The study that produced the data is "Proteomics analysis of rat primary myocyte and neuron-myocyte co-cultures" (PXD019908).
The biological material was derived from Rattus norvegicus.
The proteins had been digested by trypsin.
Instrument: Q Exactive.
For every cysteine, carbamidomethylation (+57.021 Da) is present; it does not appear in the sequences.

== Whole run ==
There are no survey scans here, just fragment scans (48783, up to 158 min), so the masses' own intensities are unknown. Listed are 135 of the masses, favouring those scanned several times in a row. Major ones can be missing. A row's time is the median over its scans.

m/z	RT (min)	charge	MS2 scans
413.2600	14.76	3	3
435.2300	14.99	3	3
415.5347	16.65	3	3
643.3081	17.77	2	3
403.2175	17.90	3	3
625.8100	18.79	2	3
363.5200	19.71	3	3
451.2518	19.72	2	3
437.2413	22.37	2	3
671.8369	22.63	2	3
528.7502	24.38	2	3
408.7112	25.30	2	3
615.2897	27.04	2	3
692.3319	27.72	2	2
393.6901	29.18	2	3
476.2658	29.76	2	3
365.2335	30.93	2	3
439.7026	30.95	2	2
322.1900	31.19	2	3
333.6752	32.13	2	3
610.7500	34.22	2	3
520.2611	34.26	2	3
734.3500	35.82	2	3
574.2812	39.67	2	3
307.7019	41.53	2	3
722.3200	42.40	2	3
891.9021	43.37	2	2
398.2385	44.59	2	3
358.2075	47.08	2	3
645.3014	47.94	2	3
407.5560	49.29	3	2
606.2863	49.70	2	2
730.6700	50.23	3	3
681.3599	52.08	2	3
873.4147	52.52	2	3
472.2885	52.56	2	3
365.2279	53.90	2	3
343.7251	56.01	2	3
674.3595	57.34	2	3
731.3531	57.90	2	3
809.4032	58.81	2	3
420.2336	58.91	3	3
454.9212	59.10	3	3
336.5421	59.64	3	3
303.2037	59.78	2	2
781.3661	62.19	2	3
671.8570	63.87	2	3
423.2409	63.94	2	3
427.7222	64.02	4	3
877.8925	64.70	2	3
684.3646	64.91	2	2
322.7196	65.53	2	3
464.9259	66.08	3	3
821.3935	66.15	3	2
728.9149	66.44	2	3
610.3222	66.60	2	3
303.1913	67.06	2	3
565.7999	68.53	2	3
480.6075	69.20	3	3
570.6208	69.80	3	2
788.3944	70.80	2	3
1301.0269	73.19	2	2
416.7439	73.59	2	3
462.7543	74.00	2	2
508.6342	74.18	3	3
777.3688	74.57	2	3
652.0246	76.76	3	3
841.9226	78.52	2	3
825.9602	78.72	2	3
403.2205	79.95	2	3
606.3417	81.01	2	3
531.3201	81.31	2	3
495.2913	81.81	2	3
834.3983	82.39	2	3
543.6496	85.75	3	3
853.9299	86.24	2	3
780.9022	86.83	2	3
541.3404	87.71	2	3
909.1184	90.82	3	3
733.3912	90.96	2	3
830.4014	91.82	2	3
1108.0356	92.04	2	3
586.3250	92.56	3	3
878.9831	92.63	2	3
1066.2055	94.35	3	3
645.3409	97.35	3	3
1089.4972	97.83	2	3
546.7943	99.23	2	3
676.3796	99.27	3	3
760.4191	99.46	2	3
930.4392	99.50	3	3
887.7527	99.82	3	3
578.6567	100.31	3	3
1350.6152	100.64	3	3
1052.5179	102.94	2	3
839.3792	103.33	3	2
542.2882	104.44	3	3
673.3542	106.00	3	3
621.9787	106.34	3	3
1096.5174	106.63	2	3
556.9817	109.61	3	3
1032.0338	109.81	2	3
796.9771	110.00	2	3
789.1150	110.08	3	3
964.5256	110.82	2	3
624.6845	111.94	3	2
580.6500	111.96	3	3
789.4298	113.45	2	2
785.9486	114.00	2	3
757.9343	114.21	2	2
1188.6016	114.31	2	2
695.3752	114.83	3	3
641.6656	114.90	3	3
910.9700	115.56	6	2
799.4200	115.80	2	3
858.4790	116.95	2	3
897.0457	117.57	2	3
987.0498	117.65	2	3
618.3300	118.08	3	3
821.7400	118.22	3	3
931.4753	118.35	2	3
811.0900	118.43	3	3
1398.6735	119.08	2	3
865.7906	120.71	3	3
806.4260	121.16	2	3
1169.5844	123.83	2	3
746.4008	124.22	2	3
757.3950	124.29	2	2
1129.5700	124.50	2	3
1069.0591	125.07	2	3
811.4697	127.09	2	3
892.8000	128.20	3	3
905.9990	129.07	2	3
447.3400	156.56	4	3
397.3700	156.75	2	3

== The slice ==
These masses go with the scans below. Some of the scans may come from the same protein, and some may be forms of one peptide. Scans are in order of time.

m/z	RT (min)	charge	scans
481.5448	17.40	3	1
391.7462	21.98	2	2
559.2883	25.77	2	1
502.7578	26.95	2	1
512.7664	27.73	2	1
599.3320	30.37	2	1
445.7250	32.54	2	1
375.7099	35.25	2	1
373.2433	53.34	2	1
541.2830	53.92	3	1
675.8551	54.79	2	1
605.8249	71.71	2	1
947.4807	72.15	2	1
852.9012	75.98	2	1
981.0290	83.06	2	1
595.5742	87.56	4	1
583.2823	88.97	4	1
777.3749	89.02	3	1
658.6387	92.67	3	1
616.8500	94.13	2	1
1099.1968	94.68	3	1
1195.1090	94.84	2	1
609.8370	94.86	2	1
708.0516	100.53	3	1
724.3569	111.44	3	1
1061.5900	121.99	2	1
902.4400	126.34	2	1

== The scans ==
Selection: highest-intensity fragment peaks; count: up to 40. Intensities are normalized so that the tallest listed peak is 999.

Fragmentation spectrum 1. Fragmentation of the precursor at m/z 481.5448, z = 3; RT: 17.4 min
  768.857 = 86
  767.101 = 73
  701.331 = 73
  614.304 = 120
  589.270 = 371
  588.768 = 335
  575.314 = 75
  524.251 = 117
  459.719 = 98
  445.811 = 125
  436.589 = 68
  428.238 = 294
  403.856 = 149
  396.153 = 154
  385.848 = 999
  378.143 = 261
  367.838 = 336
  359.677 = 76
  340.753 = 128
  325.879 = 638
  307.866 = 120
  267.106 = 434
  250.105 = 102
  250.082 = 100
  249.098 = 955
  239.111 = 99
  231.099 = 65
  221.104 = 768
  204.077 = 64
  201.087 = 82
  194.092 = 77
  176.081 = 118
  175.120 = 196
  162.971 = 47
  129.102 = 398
Proposed peptide: EHEEAESGEGGRR
Reliability: 90%
Interpreted peaks:
| m/z | ion |
|---|---|
| 175.120 | y1 |
| 359.677 | y7++ |
| 459.719 | y9++ |
| 524.251 | y10++ |
| 588.768 | y11++ |
| 267.106 | b2 |
| 396.153 | b3 |
| 428.238 | y4-NH3 |
| 614.304 | y6-NH3 |
| 701.331 | y7-NH3 |
| 249.098 | b2-H2O |
| 378.143 | b3-H2O |
| 239.111 | a2 |
| 589.270 | y11++ iso1 |

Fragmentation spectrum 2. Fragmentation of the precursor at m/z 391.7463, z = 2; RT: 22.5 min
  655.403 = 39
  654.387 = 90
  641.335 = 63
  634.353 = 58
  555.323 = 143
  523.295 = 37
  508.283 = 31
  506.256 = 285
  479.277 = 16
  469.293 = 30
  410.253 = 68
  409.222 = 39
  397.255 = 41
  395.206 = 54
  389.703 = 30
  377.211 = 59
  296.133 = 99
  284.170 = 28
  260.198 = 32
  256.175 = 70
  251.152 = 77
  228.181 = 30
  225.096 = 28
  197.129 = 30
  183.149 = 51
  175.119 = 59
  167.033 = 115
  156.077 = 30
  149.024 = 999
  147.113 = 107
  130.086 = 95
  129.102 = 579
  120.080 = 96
Proposed peptide: KVSAHIK
Reliability: 98%
Interpreted peaks:
| m/z | ion |
|---|---|
| 147.113 | y1 |
| 260.198 | y2 |
| 397.255 | y3 |
| 555.323 | y5 |
| 654.387 | y6 |
| 523.295 | b5 |
| 129.102 | y1-H2O |
| 130.086 | y1-NH3 |

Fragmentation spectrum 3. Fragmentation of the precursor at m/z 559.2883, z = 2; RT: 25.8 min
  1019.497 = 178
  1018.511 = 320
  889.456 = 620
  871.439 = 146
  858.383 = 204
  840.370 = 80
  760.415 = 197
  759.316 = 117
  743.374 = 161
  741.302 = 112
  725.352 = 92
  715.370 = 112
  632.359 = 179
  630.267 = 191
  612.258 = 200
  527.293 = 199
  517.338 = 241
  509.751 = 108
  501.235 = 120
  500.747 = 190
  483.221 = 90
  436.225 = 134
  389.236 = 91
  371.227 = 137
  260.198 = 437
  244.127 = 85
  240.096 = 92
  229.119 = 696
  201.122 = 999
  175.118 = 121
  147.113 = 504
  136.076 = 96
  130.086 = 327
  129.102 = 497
Proposed peptide: VEEQDKEIK
Reliability: 99%
Interpreted peaks:
| m/z | ion |
|---|---|
| 147.113 | y1 |
| 260.198 | y2 |
| 389.236 | y3 |
| 517.338 | y4 |
| 632.359 | y5 |
| 760.415 | y6 |
| 889.456 | y7 |
| 1018.511 | y8 |
| 509.751 | y8++ |
| 229.119 | b2 |
| 858.383 | b7 |
| 129.102 | y1-H2O |
| 130.086 | y1-NH3 |
| 371.227 | y3-H2O |
| 871.439 | y7-H2O |
| 436.225 | y7-H2O++ |
| 500.747 | y8-H2O++ |
| 501.235 | y8-NH3++ |
| 840.370 | b7-H2O |
| 201.122 | a2 |
| 244.127 | internal-DK |

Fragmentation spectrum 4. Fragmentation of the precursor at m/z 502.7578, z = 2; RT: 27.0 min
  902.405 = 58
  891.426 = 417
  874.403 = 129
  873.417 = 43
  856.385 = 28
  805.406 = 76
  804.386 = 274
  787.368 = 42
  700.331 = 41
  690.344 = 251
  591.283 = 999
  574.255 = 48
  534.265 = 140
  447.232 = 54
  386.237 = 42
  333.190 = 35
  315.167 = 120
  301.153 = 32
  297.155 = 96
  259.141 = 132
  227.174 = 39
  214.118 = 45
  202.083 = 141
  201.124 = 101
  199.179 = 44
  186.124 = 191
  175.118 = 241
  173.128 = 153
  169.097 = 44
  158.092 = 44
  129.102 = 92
Proposed peptide: ISNVGSNSAR
Reliability: 99%
Interpreted peaks:
| m/z | ion |
|---|---|
| 175.118 | y1 |
| 333.190 | y3 |
| 447.232 | y4 |
| 534.265 | y5 |
| 591.283 | y6 |
| 690.344 | y7 |
| 804.386 | y8 |
| 891.426 | y9 |
| 201.124 | b2 |
| 315.167 | b3 |
| 158.092 | y1-NH3 |
| 574.255 | y6-NH3 |
| 787.368 | y8-NH3 |
| 873.417 | y9-H2O |
| 874.403 | y9-NH3 |
| 297.155 | b3-H2O |
| 173.128 | a2 |
| 186.124 | internal-NV-CO |
| 202.083 | internal-SN |
| 214.118 | internal-NV |
| 301.153 | internal-SNV |

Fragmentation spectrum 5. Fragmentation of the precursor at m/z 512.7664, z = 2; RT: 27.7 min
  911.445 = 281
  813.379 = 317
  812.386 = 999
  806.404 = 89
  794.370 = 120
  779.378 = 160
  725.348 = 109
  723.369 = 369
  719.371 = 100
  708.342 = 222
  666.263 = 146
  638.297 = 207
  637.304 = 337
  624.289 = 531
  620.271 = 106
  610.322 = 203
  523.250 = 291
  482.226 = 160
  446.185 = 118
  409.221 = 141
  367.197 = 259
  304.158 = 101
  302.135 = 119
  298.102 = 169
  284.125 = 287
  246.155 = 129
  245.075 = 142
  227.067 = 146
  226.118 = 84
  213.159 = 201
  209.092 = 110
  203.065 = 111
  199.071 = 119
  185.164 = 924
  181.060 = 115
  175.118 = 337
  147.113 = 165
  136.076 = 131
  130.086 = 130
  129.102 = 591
Proposed peptide: IVSDKDGYK
Reliability: 99%
Interpreted peaks:
| m/z | ion |
|---|---|
| 147.113 | y1 |
| 367.197 | y3 |
| 482.226 | y4 |
| 610.322 | y5 |
| 725.348 | y6 |
| 812.386 | y7 |
| 911.445 | y8 |
| 213.159 | b2 |
| 129.102 | y1-H2O |
| 130.086 | y1-NH3 |
| 794.370 | y7-H2O |
| 185.164 | a2 |
| 284.125 | internal-VSD-H2O |
| 302.135 | internal-VSD |
| 446.185 | internal-SDKD |
| 136.076 | Y immonium |
Probably co-isolated: EDAANNYAR (2+), giving y1 175.118, b2 245.075, y2 246.155, y3 409.221, y5 637.304, y6 708.342, y7 779.378

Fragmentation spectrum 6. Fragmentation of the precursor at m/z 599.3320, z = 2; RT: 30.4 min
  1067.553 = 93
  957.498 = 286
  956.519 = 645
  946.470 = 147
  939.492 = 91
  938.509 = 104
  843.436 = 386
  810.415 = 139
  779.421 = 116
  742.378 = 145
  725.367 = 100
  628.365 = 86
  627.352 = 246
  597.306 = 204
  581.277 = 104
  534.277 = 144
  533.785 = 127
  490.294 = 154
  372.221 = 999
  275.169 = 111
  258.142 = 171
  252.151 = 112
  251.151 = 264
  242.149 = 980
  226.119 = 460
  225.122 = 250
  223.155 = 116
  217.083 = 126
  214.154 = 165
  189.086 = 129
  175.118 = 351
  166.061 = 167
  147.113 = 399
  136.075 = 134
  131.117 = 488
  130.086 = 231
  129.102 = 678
Proposed peptide: IQLTDHTNKK
Reliability: 99%
Interpreted peaks:
| m/z | ion |
|---|---|
| 147.113 | y1 |
| 490.294 | y4 |
| 627.352 | y5 |
| 742.378 | y6 |
| 843.436 | y7 |
| 956.519 | y8 |
| 242.149 | b2 |
| 129.102 | y1-H2O |
| 130.086 | y1-NH3 |
| 372.221 | y3-NH3 |
| 725.367 | y6-NH3 |
| 938.509 | y8-H2O |
| 939.492 | y8-NH3 |
| 1067.553 | y9-NH3 |
| 533.785 | y9-H2O++ |
| 534.277 | y9-NH3++ |
| 225.122 | b2-NH3 |
| 214.154 | a2 |
| 189.086 | internal-TD-CO |
| 217.083 | internal-TD |

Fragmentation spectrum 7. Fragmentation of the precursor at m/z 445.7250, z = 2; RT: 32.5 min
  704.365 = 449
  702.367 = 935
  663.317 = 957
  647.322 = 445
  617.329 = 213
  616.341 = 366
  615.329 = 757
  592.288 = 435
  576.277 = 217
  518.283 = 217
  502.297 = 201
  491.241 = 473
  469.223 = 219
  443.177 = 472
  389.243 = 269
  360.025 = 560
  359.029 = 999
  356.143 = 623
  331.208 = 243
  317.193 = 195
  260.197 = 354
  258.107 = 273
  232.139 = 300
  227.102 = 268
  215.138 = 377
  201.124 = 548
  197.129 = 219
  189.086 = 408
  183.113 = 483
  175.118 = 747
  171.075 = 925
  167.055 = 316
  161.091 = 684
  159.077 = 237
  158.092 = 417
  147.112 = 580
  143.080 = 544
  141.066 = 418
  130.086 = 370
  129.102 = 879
Proposed peptide: STSPEEIK
Reliability: 99%
Interpreted peaks:
| m/z | ion |
|---|---|
| 147.112 | y1 |
| 260.197 | y2 |
| 389.243 | y3 |
| 518.283 | y4 |
| 615.329 | y5 |
| 702.367 | y6 |
| 189.086 | b2 |
| 129.102 | y1-H2O |
| 130.086 | y1-NH3 |
| 171.075 | b2-H2O |
| 258.107 | b3-H2O |
| 161.091 | a2 |
| 356.143 | internal-PEE |
| 443.177 | internal-SPEE |

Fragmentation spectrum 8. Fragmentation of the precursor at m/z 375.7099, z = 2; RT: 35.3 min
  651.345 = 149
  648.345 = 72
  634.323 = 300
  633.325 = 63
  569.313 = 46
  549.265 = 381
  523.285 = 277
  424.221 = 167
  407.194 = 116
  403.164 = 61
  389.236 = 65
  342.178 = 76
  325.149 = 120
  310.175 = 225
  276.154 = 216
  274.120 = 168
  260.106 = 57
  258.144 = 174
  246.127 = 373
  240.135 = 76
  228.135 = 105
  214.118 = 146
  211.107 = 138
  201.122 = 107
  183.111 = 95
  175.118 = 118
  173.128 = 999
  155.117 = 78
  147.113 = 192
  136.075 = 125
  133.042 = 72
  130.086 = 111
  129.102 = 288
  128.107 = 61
Proposed peptide: no peptide assigned

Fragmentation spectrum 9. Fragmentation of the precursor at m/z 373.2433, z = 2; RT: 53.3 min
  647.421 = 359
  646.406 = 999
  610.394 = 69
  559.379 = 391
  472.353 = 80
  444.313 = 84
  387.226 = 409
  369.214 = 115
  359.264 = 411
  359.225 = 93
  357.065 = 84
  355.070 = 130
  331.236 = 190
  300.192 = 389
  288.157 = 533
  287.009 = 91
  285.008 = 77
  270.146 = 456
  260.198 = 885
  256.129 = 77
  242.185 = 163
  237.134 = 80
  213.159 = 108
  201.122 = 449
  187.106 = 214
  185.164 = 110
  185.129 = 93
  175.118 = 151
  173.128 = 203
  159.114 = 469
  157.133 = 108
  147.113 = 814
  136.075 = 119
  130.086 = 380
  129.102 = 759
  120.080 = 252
Proposed peptide: VSSIVLK
Reliability: 99%
Interpreted peaks:
| m/z | ion |
|---|---|
| 147.113 | y1 |
| 260.198 | y2 |
| 359.264 | y3 |
| 472.353 | y4 |
| 559.379 | y5 |
| 646.406 | y6 |
| 187.106 | b2 |
| 387.226 | b4 |
| 129.102 | y1-H2O |
| 130.086 | y1-NH3 |
| 242.185 | y2-H2O |
| 256.129 | b3-H2O |
| 369.214 | b4-H2O |
| 159.114 | a2 |
| 173.128 | internal-SI-CO |
| 185.164 | internal-IV-CO |
| 201.122 | internal-SI |
| 213.159 | internal-IV |
| 270.146 | internal-SSI-H2O |
| 288.157 | internal-SSI |
| 300.192 | internal-SIV |

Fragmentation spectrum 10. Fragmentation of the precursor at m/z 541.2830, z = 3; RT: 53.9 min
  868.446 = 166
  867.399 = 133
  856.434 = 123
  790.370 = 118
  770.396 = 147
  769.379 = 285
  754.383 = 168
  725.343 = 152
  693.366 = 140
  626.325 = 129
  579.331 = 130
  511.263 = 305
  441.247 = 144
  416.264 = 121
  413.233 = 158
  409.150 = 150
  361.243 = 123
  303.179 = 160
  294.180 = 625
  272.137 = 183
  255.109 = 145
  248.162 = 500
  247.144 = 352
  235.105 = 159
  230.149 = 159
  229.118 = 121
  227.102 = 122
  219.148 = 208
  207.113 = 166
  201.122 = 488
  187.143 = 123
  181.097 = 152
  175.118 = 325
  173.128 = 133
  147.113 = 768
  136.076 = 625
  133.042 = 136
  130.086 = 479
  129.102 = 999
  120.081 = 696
Proposed peptide: DRKPEQVCTFITK
Reliability: 99%
Interpreted peaks:
| m/z | ion |
|---|---|
| 147.113 | y1 |
| 248.162 | y2 |
| 361.243 | y3 |
| 769.379 | y6 |
| 868.446 | y7 |
| 272.137 | b2 |
| 626.325 | b5 |
| 754.383 | b6 |
| 129.102 | y1-H2O |
| 130.086 | y1-NH3 |
| 230.149 | y2-H2O |
| 255.109 | b2-NH3 |
| 409.150 | internal-CTF |
| 120.081 | F immonium |
| 133.042 | C(cam) immonium |

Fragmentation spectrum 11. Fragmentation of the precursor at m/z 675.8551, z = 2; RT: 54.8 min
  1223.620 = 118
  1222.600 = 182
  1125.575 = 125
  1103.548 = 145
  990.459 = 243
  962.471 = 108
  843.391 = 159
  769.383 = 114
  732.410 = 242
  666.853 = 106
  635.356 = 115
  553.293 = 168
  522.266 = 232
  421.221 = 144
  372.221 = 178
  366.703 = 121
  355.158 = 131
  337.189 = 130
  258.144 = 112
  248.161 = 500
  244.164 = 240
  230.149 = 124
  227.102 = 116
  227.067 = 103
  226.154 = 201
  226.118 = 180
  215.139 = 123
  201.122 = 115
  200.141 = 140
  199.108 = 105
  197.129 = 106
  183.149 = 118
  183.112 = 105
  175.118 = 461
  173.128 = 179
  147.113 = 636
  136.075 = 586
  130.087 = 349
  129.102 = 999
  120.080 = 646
Compared with scan 10, this peptide measures about 271.13 Da lighter. Recurring here: that scan's y1, y2 and y6.
Proposed peptide: KPEQVCTFITK
Reliability: 99%
Interpreted peaks:
| m/z | ion |
|---|---|
| 147.113 | y1 |
| 248.161 | y2 |
| 769.383 | y6 |
| 1125.575 | y9 |
| 1222.600 | y10 |
| 226.154 | b2 |
| 843.391 | b7 |
| 990.459 | b8 |
| 1103.548 | b9 |
| 129.102 | y1-H2O |
| 130.087 | y1-NH3 |
| 230.149 | y2-H2O |
| 337.189 | b3-H2O |
| 962.471 | a8 |
| 666.853 | precursor-H2O++ |
| 197.129 | internal-IT-H2O |
| 199.108 | internal-PE-CO |
| 215.139 | internal-IT |
| 227.102 | internal-PE |
| 355.158 | internal-PEQ |
| 120.080 | F immonium |

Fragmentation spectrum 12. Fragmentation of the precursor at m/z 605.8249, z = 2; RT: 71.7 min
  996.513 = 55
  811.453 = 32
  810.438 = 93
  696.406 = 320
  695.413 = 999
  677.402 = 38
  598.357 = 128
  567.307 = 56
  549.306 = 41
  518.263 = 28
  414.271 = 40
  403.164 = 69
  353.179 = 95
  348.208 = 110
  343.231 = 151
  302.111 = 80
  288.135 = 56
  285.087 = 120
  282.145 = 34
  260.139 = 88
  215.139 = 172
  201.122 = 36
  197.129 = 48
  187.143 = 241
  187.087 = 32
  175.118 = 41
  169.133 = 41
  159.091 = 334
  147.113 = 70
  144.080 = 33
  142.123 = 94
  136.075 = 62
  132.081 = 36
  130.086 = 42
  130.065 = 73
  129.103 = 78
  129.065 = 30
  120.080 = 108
Proposed peptide: ITWDPPSAPVK
Reliability: 99%
Interpreted peaks:
| m/z | ion |
|---|---|
| 147.113 | y1 |
| 343.231 | y3 |
| 414.271 | y4 |
| 598.357 | y6 |
| 695.413 | y7 |
| 348.208 | y7++ |
| 810.438 | y8 |
| 996.513 | y9 |
| 215.139 | b2 |
| 129.103 | y1-H2O |
| 130.086 | y1-NH3 |
| 677.402 | y7-H2O |
| 197.129 | b2-H2O |
| 187.143 | a2 |
| 260.139 | internal-TW-CO |
| 282.145 | internal-PPS |
| 288.135 | internal-TW |
| 302.111 | internal-WD |
| 353.179 | internal-PPSA |
| 403.164 | internal-TWD |
| 549.306 | internal-PPSAPV |
| 159.091 | W immonium |

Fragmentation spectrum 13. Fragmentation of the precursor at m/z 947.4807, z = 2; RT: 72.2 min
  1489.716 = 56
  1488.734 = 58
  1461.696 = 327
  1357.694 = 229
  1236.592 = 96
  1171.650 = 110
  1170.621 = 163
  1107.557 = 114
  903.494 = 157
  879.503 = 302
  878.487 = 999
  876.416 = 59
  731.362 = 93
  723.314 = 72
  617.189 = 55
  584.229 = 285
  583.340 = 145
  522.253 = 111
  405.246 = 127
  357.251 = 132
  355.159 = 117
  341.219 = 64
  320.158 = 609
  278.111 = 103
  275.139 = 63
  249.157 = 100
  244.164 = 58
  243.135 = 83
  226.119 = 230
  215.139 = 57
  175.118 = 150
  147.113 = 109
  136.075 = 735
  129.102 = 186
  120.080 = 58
Proposed peptide: VGYIPQEGGDPPTPEPLK
Reliability: 90%
Interpreted peaks:
| m/z | ion |
|---|---|
| 147.113 | y1 |
| 357.251 | y3 |
| 583.340 | y5 |
| 878.487 | y8 |
| 1107.557 | y11 |
| 1236.592 | y12 |
| 1461.696 | y14 |
| 731.362 | y14++ |
| 320.158 | b3 |
| 129.102 | a2 |
| 226.119 | internal-PQ |
| 355.159 | internal-PQE |
| 522.253 | internal-PPTPE |
| 584.229 | internal-PQEGGD |
| 136.075 | Y immonium |

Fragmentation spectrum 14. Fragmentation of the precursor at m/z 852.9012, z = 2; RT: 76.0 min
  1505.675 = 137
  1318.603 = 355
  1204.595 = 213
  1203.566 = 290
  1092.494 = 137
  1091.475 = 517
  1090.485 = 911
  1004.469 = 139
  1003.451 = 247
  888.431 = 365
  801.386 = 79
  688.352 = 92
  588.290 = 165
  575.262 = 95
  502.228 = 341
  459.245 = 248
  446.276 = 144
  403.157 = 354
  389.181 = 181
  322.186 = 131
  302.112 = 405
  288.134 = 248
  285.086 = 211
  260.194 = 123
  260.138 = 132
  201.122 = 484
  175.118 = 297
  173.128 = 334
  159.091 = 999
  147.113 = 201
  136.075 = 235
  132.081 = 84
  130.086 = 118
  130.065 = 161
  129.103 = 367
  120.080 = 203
Proposed peptide: VTWDISDSNVEHFR
Reliability: 99%
Interpreted peaks:
| m/z | ion |
|---|---|
| 175.118 | y1 |
| 322.186 | y2 |
| 459.245 | y3 |
| 588.290 | y4 |
| 888.431 | y7 |
| 1003.451 | y8 |
| 1090.485 | y9 |
| 1203.566 | y10 |
| 1318.603 | y11 |
| 201.122 | b2 |
| 502.228 | b4 |
| 173.128 | a2 |
| 260.138 | internal-TW-CO |
| 288.134 | internal-TW |
| 302.112 | internal-WD |
| 403.157 | internal-TWD |
| 120.080 | F immonium |
| 159.091 | W immonium |

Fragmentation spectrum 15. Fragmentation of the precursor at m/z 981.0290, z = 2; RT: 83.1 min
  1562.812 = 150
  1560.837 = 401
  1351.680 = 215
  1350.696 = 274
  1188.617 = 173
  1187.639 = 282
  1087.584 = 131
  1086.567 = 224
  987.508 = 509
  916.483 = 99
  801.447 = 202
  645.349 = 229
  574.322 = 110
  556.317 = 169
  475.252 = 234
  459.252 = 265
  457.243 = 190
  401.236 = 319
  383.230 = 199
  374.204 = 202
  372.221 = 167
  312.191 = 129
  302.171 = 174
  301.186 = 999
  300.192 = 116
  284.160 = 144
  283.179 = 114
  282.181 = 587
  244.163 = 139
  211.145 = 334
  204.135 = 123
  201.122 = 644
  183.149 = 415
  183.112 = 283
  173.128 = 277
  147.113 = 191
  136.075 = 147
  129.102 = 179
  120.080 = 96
Proposed peptide: VTVTPIYTVGEGVSVSAPGK
Reliability: 99%
Interpreted peaks:
| m/z | ion |
|---|---|
| 147.113 | y1 |
| 204.135 | y2 |
| 301.186 | y3 |
| 372.221 | y4 |
| 459.252 | y5 |
| 645.349 | y7 |
| 801.447 | y9 |
| 987.508 | y11 |
| 1086.567 | y12 |
| 1187.639 | y13 |
| 1350.696 | y14 |
| 1560.837 | y16 |
| 201.122 | b2 |
| 300.192 | b3 |
| 401.236 | b4 |
| 129.102 | y1-H2O |
| 284.160 | y3-NH3 |
| 457.243 | y10-NH3++ |
| 183.112 | b2-H2O |
| 282.181 | b3-H2O |
| 383.230 | b4-H2O |
| 173.128 | a2 |
| 183.149 | internal-PI-CO |
| 211.145 | internal-PI |
| 302.171 | internal-TVT |
| 312.191 | internal-TPI |
| 374.204 | internal-PIY |
| 475.252 | internal-TPIY |
| 574.322 | internal-PIYTV |
| 136.075 | Y immonium |

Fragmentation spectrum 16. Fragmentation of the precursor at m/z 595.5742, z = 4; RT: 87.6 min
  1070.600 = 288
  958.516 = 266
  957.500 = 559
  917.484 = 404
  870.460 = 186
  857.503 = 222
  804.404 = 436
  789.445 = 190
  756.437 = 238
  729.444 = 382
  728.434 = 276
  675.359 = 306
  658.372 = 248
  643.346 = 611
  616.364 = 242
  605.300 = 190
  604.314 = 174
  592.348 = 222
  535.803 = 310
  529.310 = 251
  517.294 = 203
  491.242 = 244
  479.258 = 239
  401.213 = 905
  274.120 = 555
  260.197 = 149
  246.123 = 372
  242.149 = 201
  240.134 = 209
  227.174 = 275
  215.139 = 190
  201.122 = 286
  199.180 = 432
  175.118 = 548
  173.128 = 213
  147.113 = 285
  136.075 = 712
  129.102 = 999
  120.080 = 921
Proposed peptide: EKDLHQGFQLLLSNLNKPER
Reliability: 90%
Interpreted peaks:
| m/z | ion |
|---|---|
| 175.118 | y1 |
| 401.213 | y3 |
| 529.310 | y4 |
| 643.346 | y5 |
| 756.437 | y6 |
| 957.500 | y8 |
| 479.258 | y8++ |
| 1070.600 | y9 |
| 535.803 | y9++ |
| 592.348 | y10++ |
| 870.460 | y15-NH3++ |
| 240.134 | b2-H2O |
| 605.300 | b5-H2O |
| 917.484 | b16-NH3++ |
| 173.128 | internal-LS-CO |
| 199.180 | internal-LL-CO |
| 201.122 | internal-LS |
| 227.174 | internal-LL |
| 242.149 | internal-QL |
| 120.080 | F immonium |

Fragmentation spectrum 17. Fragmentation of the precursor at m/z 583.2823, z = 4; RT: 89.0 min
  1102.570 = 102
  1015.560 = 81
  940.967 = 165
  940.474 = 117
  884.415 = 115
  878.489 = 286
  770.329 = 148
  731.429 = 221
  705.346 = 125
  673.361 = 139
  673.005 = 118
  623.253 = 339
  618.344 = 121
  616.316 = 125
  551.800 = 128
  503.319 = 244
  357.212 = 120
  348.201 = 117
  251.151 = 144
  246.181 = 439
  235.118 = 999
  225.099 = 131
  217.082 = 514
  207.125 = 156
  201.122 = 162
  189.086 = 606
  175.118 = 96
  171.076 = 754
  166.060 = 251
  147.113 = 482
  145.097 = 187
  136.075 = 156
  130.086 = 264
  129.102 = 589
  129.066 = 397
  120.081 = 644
Proposed peptide: TDPHLCDFLESHFLDKEVK
Reliability: 99%
Interpreted peaks:
| m/z | ion |
|---|---|
| 147.113 | y1 |
| 246.181 | y2 |
| 503.319 | y4 |
| 618.344 | y5 |
| 731.429 | y6 |
| 878.489 | y7 |
| 1015.560 | y8 |
| 1102.570 | y9 |
| 551.800 | y9++ |
| 616.316 | y10++ |
| 940.474 | y15++ |
| 673.005 | y16+++ |
| 705.346 | y17+++ |
| 217.082 | b2 |
| 129.102 | y1-H2O |
| 130.086 | y1-NH3 |
| 357.212 | y3-H2O |
| 189.086 | a2 |
| 207.125 | internal-PH-CO |
| 225.099 | internal-SH |
| 235.118 | internal-PH |
| 251.151 | internal-HL |
| 348.201 | internal-PHL |
| 770.329 | internal-PHLCDF |
| 120.081 | F immonium |

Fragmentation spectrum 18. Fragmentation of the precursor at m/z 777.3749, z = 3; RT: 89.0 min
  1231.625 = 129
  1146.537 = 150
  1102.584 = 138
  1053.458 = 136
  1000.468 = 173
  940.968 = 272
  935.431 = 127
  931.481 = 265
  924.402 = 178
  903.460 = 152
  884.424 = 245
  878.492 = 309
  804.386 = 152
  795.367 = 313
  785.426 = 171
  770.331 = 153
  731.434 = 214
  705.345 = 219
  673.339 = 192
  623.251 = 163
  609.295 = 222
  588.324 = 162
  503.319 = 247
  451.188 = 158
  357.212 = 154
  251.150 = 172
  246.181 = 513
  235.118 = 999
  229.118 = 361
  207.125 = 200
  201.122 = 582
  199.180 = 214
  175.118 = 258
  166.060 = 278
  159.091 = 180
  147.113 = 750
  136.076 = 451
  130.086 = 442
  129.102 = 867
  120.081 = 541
The same neutral mass as scan 17, in a different charge state and at about the same time. The peaks in common include that scan's y1, y2, y4, y6, y7, y9 and y17+++.
Proposed peptide: TDPHLCDFLESHFLDKEVK
Reliability: 90%
Interpreted peaks:
| m/z | ion |
|---|---|
| 147.113 | y1 |
| 246.181 | y2 |
| 503.319 | y4 |
| 731.434 | y6 |
| 878.492 | y7 |
| 1102.584 | y9 |
| 1231.625 | y10 |
| 705.345 | y17+++ |
| 451.188 | b4 |
| 129.102 | y1-H2O |
| 130.086 | y1-NH3 |
| 357.212 | y3-H2O |
| 1000.468 | y16-NH3++ |
| 770.331 | internal-PHLCDF |
| 120.081 | F immonium |

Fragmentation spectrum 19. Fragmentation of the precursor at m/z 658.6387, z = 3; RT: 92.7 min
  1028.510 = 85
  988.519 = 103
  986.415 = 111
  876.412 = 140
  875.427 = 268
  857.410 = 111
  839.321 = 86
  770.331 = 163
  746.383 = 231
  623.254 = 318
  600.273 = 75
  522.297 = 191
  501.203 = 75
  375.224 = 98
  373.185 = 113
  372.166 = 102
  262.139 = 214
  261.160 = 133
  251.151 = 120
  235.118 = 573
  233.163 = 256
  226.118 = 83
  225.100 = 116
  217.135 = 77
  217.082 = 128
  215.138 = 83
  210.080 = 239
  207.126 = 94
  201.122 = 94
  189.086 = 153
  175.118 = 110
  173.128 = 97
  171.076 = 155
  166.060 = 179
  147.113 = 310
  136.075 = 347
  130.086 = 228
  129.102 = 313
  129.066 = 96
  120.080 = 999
Against scan 17, this peptide measures about 356.21 Da lighter. Recurring here: that scan's b2 and y1. Shifted by that mass: that scan's y5 to 262.139 (y2 here), y6 to 375.224 (y3 here), y7 to 522.297 (y4 here).
Proposed peptide: TDPHLCDFLESHFLDK
Reliability: 99%
Interpreted peaks:
| m/z | ion |
|---|---|
| 147.113 | y1 |
| 262.139 | y2 |
| 375.224 | y3 |
| 522.297 | y4 |
| 746.383 | y6 |
| 875.427 | y7 |
| 988.519 | y8 |
| 217.082 | b2 |
| 839.321 | b7 |
| 986.415 | b8 |
| 129.102 | y1-H2O |
| 130.086 | y1-NH3 |
| 857.410 | y7-H2O |
| 189.086 | a2 |
| 207.126 | internal-PH-CO |
| 225.100 | internal-SH |
| 235.118 | internal-PH |
| 251.151 | internal-HL |
| 261.160 | internal-FL |
| 372.166 | internal-SHF |
| 770.331 | internal-PHLCDF |
| 120.080 | F immonium |

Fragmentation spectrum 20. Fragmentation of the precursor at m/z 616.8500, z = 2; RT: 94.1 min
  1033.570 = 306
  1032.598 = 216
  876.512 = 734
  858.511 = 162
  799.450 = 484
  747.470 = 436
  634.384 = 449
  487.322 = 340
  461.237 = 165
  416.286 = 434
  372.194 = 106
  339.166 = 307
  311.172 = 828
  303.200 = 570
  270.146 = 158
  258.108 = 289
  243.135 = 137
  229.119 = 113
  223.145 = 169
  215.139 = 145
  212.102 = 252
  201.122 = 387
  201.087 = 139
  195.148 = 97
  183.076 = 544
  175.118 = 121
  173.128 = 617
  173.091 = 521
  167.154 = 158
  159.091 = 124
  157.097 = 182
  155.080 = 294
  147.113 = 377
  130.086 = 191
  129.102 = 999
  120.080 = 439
Proposed peptide: EAGVELFAIGVK
Reliability: 90%
Interpreted peaks:
| m/z | ion |
|---|---|
| 147.113 | y1 |
| 303.200 | y3 |
| 416.286 | y4 |
| 487.322 | y5 |
| 634.384 | y6 |
| 747.470 | y7 |
| 876.512 | y8 |
| 1032.598 | y10 |
| 201.087 | b2 |
| 258.108 | b3 |
| 129.102 | y1-H2O |
| 130.086 | y1-NH3 |
| 858.511 | y8-H2O |
| 183.076 | b2-H2O |
| 339.166 | b4-H2O |
| 173.091 | a2 |
| 157.097 | internal-GV |
| 201.122 | internal-VE-CO |
| 229.119 | internal-VE |
| 461.237 | internal-ELFA |
| 120.080 | F immonium |

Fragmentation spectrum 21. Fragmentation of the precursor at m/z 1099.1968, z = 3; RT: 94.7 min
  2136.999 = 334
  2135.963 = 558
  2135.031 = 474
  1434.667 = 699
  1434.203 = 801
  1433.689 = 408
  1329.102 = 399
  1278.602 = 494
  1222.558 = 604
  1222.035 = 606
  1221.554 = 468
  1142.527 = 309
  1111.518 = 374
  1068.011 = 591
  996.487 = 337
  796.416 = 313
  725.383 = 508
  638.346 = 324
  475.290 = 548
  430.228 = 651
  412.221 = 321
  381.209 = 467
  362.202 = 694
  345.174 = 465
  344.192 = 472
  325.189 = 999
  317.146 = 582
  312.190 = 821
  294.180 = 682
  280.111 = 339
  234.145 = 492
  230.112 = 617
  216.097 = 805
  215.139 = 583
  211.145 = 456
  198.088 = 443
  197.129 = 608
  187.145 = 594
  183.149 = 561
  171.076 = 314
Proposed peptide: ITQSPLTICFPEYTGANKYDEAASYIQSK
Reliability: 90%
Interpreted peaks:
| m/z | ion |
|---|---|
| 234.145 | y2 |
| 362.202 | y3 |
| 475.290 | y4 |
| 638.346 | y5 |
| 725.383 | y6 |
| 796.416 | y7 |
| 996.487 | y9 |
| 1111.518 | y10 |
| 2135.031 | y19 |
| 1068.011 | y19++ |
| 1221.554 | y21++ |
| 1433.689 | y25++ |
| 215.139 | b2 |
| 430.228 | b4 |
| 344.192 | y3-H2O |
| 345.174 | y3-NH3 |
| 197.129 | b2-H2O |
| 325.189 | b3-H2O |
| 412.221 | b4-H2O |
| 187.145 | a2 |
| 183.149 | internal-PL-CO |
| 198.088 | internal-QS-H2O |
| 211.145 | internal-PL |
| 216.097 | internal-QS |
| 230.112 | internal-TQ |
| 294.180 | internal-PLT-H2O |
| 312.190 | internal-PLT |
| 317.146 | internal-TQS |

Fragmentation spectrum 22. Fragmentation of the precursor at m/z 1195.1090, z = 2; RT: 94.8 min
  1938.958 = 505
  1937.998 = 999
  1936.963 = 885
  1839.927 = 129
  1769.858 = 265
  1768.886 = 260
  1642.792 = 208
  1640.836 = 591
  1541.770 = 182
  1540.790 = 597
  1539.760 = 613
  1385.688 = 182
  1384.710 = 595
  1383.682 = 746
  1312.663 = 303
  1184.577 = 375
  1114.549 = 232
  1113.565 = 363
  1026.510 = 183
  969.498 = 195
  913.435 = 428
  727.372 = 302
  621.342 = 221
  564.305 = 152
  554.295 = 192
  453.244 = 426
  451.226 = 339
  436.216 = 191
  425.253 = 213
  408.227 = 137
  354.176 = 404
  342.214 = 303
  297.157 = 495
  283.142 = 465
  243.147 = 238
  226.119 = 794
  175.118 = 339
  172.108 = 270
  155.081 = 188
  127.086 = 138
Proposed peptide: VAGPQPAQTGVAQASLGEYLFER
Reliability: 99%
Interpreted peaks:
| m/z | ion |
|---|---|
| 175.118 | y1 |
| 451.226 | y3 |
| 564.305 | y4 |
| 727.372 | y5 |
| 913.435 | y7 |
| 1026.510 | y8 |
| 1113.565 | y9 |
| 1184.577 | y10 |
| 1312.663 | y11 |
| 1383.682 | y12 |
| 1539.760 | y14 |
| 1640.836 | y15 |
| 1768.886 | y16 |
| 1839.927 | y17 |
| 1936.963 | y18 |
| 453.244 | b5 |
| 621.342 | b7 |
| 1938.958 | b20 |
| 436.216 | b5-NH3 |
| 127.086 | internal-GP-CO |
| 155.081 | internal-GP |
| 226.119 | internal-PQ |
| 354.176 | internal-AGPQ |

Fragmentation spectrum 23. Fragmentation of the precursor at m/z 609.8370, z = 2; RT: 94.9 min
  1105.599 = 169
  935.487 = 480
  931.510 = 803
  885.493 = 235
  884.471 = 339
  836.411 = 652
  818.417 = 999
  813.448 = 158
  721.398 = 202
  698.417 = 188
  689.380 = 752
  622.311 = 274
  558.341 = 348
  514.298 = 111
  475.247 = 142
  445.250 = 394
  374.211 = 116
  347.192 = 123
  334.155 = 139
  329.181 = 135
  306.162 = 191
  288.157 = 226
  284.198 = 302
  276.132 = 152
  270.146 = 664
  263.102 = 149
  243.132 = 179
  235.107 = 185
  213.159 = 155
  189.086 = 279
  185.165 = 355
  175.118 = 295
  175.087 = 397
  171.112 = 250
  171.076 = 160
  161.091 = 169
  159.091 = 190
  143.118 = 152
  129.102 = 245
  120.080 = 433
Proposed peptide: LGIVDVFQEAK
Reliability: 99%
Interpreted peaks:
| m/z | ion |
|---|---|
| 347.192 | y3 |
| 475.247 | y4 |
| 622.311 | y5 |
| 721.398 | y6 |
| 836.411 | y7 |
| 935.487 | y8 |
| 1105.599 | y10 |
| 171.112 | b2 |
| 284.198 | b3 |
| 129.102 | y1-H2O |
| 329.181 | y3-H2O |
| 818.417 | y7-H2O |
| 143.118 | a2 |
| 120.080 | F immonium |

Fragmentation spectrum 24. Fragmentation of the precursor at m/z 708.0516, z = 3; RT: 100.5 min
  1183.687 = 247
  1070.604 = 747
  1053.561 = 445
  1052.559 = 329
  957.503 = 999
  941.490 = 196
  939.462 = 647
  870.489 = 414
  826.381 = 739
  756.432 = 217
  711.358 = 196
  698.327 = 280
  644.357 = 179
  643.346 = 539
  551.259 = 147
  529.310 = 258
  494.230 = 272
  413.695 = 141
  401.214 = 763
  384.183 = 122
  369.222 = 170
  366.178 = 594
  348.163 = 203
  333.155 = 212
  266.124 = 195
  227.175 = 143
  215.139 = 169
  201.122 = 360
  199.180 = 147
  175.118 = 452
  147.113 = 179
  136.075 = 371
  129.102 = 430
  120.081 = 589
Against scan 16, this peptide measures about 257.13 Da lighter. Recurring here: scan 16's y1, y3, y4, y5, y6, y8 and y9.
Proposed peptide: DLHQGFQLLLSNLNKPER
Reliability: 99%
Interpreted peaks:
| m/z | ion |
|---|---|
| 175.118 | y1 |
| 401.214 | y3 |
| 529.310 | y4 |
| 643.346 | y5 |
| 756.432 | y6 |
| 870.489 | y7 |
| 957.503 | y8 |
| 1070.604 | y9 |
| 1183.687 | y10 |
| 366.178 | b3 |
| 494.230 | b4 |
| 551.259 | b5 |
| 698.327 | b6 |
| 826.381 | b7 |
| 413.695 | b7++ |
| 939.462 | b8 |
| 1052.559 | b9 |
| 384.183 | y3-NH3 |
| 1053.561 | y9-NH3 |
| 348.163 | b3-H2O |
| 201.122 | a2 |
| 199.180 | internal-LL-CO |
| 227.175 | internal-LL |
| 266.124 | internal-HQ |
| 333.155 | internal-QGF |
| 120.081 | F immonium |

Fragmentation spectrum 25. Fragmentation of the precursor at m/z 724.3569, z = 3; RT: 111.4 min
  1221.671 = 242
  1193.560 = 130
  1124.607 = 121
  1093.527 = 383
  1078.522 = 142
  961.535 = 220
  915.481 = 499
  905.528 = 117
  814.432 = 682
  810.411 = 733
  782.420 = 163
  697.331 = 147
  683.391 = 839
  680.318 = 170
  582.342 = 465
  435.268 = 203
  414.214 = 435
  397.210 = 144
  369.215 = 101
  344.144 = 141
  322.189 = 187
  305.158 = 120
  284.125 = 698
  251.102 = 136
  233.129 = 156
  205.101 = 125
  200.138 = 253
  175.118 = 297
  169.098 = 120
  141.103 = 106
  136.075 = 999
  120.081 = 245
Proposed peptide: YLHPEGLPADYTMTFLFR
Reliability: 99%
Interpreted peaks:
| m/z | ion |
|---|---|
| 175.118 | y1 |
| 322.189 | y2 |
| 435.268 | y3 |
| 582.342 | y4 |
| 683.391 | y5 |
| 814.432 | y6 |
| 915.481 | y7 |
| 1078.522 | y8 |
| 1193.560 | y9 |
| 414.214 | b3 |
| 697.331 | b6 |
| 810.411 | b7 |
| 1093.527 | b10 |
| 305.158 | y2-NH3 |
| 782.420 | a7 |
| 141.103 | internal-PA-CO |
| 169.098 | internal-PA |
| 284.125 | internal-PEG |
| 397.210 | internal-PEGL |
| 120.081 | F immonium |
| 136.075 | Y immonium |

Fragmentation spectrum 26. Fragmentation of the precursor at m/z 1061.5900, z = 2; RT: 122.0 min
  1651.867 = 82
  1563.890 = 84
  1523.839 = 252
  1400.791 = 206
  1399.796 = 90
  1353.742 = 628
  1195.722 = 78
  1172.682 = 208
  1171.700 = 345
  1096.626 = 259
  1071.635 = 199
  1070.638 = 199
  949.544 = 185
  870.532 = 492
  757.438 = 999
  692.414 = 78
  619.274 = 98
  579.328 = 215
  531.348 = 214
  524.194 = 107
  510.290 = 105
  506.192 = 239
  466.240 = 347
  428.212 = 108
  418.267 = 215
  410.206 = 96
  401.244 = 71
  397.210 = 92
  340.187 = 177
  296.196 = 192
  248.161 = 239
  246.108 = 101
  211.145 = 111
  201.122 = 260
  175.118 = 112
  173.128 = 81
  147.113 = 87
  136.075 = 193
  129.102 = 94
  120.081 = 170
Proposed peptide: VGVAGSGAGIGTVFGSLIIGYAR
Reliability: 90%
Interpreted peaks:
| m/z | ion |
|---|---|
| 175.118 | y1 |
| 466.240 | y4 |
| 579.328 | y5 |
| 692.414 | y6 |
| 949.544 | y9 |
| 1096.626 | y10 |
| 1353.742 | y13 |
| 1523.839 | y15 |
| 129.102 | a2 |
| 120.081 | F immonium |
| 136.075 | Y immonium |

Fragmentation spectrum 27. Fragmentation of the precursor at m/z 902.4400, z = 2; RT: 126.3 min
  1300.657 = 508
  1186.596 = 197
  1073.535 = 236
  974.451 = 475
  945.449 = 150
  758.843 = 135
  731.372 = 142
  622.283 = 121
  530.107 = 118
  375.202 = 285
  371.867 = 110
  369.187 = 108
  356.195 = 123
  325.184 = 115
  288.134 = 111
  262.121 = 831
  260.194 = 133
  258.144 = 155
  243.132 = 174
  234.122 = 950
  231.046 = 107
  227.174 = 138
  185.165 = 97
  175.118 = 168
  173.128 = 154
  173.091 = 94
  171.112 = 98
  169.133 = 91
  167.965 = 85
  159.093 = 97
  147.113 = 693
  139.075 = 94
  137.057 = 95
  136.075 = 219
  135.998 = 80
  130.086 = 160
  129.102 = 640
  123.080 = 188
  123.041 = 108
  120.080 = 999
Proposed peptide: NFLENLVTAFNVGSEK with a sodium ion in place of a proton (+21.982 Da) (unlocalised)
Reliability: 40%
Interpreted peaks:
| m/z | ion |
|---|---|
| 147.113 | y1 |
| 974.451 | y9 |
| 1073.535 | y10 |
| 1186.596 | y11 |
| 1300.657 | y12 |
| 262.121 | b2 |
| 375.202 | b3 |
| 731.372 | b6 |
| 129.102 | y1-H2O |
| 130.086 | y1-NH3 |
| 234.122 | a2 |
| 173.091 | internal-TA |
| 243.132 | internal-LE |
| 120.080 | F immonium |

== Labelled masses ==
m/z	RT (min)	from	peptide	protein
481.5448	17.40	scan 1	EHEEAESGEGGRR	Slc12a4
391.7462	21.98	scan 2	KVSAHIK	Cavin4
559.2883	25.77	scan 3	VEEQDKEIK	Col14a1
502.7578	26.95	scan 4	ISNVGSNSAR	Col14a1
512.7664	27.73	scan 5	IVSDKDGYK	Dpp4
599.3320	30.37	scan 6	IQLTDHTNKK	Dpp4
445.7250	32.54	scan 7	STSPEEIK	Col14a1
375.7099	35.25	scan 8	unassigned	-
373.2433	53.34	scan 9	VSSIVLK	Col14a1
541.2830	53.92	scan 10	DRKPEQVCTFITK	Dpp4
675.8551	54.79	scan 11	KPEQVCTFITK	Dpp4
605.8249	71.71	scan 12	ITWDPPSAPVK	Col14a1
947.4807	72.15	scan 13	VGYIPQEGGDPPTPEPLK	Cavin4
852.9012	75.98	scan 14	VTWDISDSNVEHFR	Col14a1
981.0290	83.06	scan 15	VTVTPIYTVGEGVSVSAPGK	Col14a1
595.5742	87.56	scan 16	EKDLHQGFQLLLSNLNKPER	Serpinb9
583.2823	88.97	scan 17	TDPHLCDFLESHFLDKEVK	Ftl1 (or a close relative)
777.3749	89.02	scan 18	TDPHLCDFLESHFLDKEVK	Ftl1 (or a close relative)
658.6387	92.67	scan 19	TDPHLCDFLESHFLDK	Ftl1 (or a close relative)
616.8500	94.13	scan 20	EAGVELFAIGVK	Col14a1
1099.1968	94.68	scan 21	ITQSPLTICFPEYTGANKYDEAASYIQSK	Gnai2
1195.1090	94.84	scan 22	VAGPQPAQTGVAQASLGEYLFER	Ftl1 (or a close relative)
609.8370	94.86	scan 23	LGIVDVFQEAK	Serpinb9
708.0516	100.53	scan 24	DLHQGFQLLLSNLNKPER	Serpinb9
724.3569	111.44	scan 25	YLHPEGLPADYTMTFLFR	Col14a1
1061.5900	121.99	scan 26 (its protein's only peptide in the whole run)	VGVAGSGAGIGTVFGSLIIGYAR	Atp5mc1 (or a close relative) (rests on one peptide)
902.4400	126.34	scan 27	NFLENLVTAFNVGSEK with a sodium ion in place of a proton (+21.982 Da) (unlocalised) (only a guess)	Col14a1, if the peptide is right

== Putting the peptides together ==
- Scans 2 and 13: 2 peptides of Caveolae-associated protein 4 (Cavin4, B1PRL5). These scans cover residues 95-101 and 322-339 of its 362 residues.
- Scans 3, 4, 7, 9, 12, 14, 15, 20 and 25: 9 peptides of Collagen alpha-1(XIV) chain (Col14a1, A6HRH1). These scans cover residues 142-149, 285-296, 339-347, 405-411, 544-553, 754-767, 804-823, 845-855 and 1274-1291 of its 1794 residues. Scan 27 may belong here too.
- Scans 5, 6, 10 and 11: 4 peptides of Dipeptidyl peptidase 4 (Dpp4, P14740). These scans cover residues 372-380, 388-400 and 435-444 of its 767 residues.
- Scans 16, 23 and 24: 3 peptides of Serpin family B member 9 (Serpinb9, A0A8I6A0T8). These scans cover residues 85-104 and 309-319 of its 396 residues.
- Scans 17, 18, 19 and 22: 3 peptides of Ferritin light chain 1 (Ftl1, P02793). These scans cover residues 122-140 and 155-177 of its 183 residues. Each could also come from a close relative.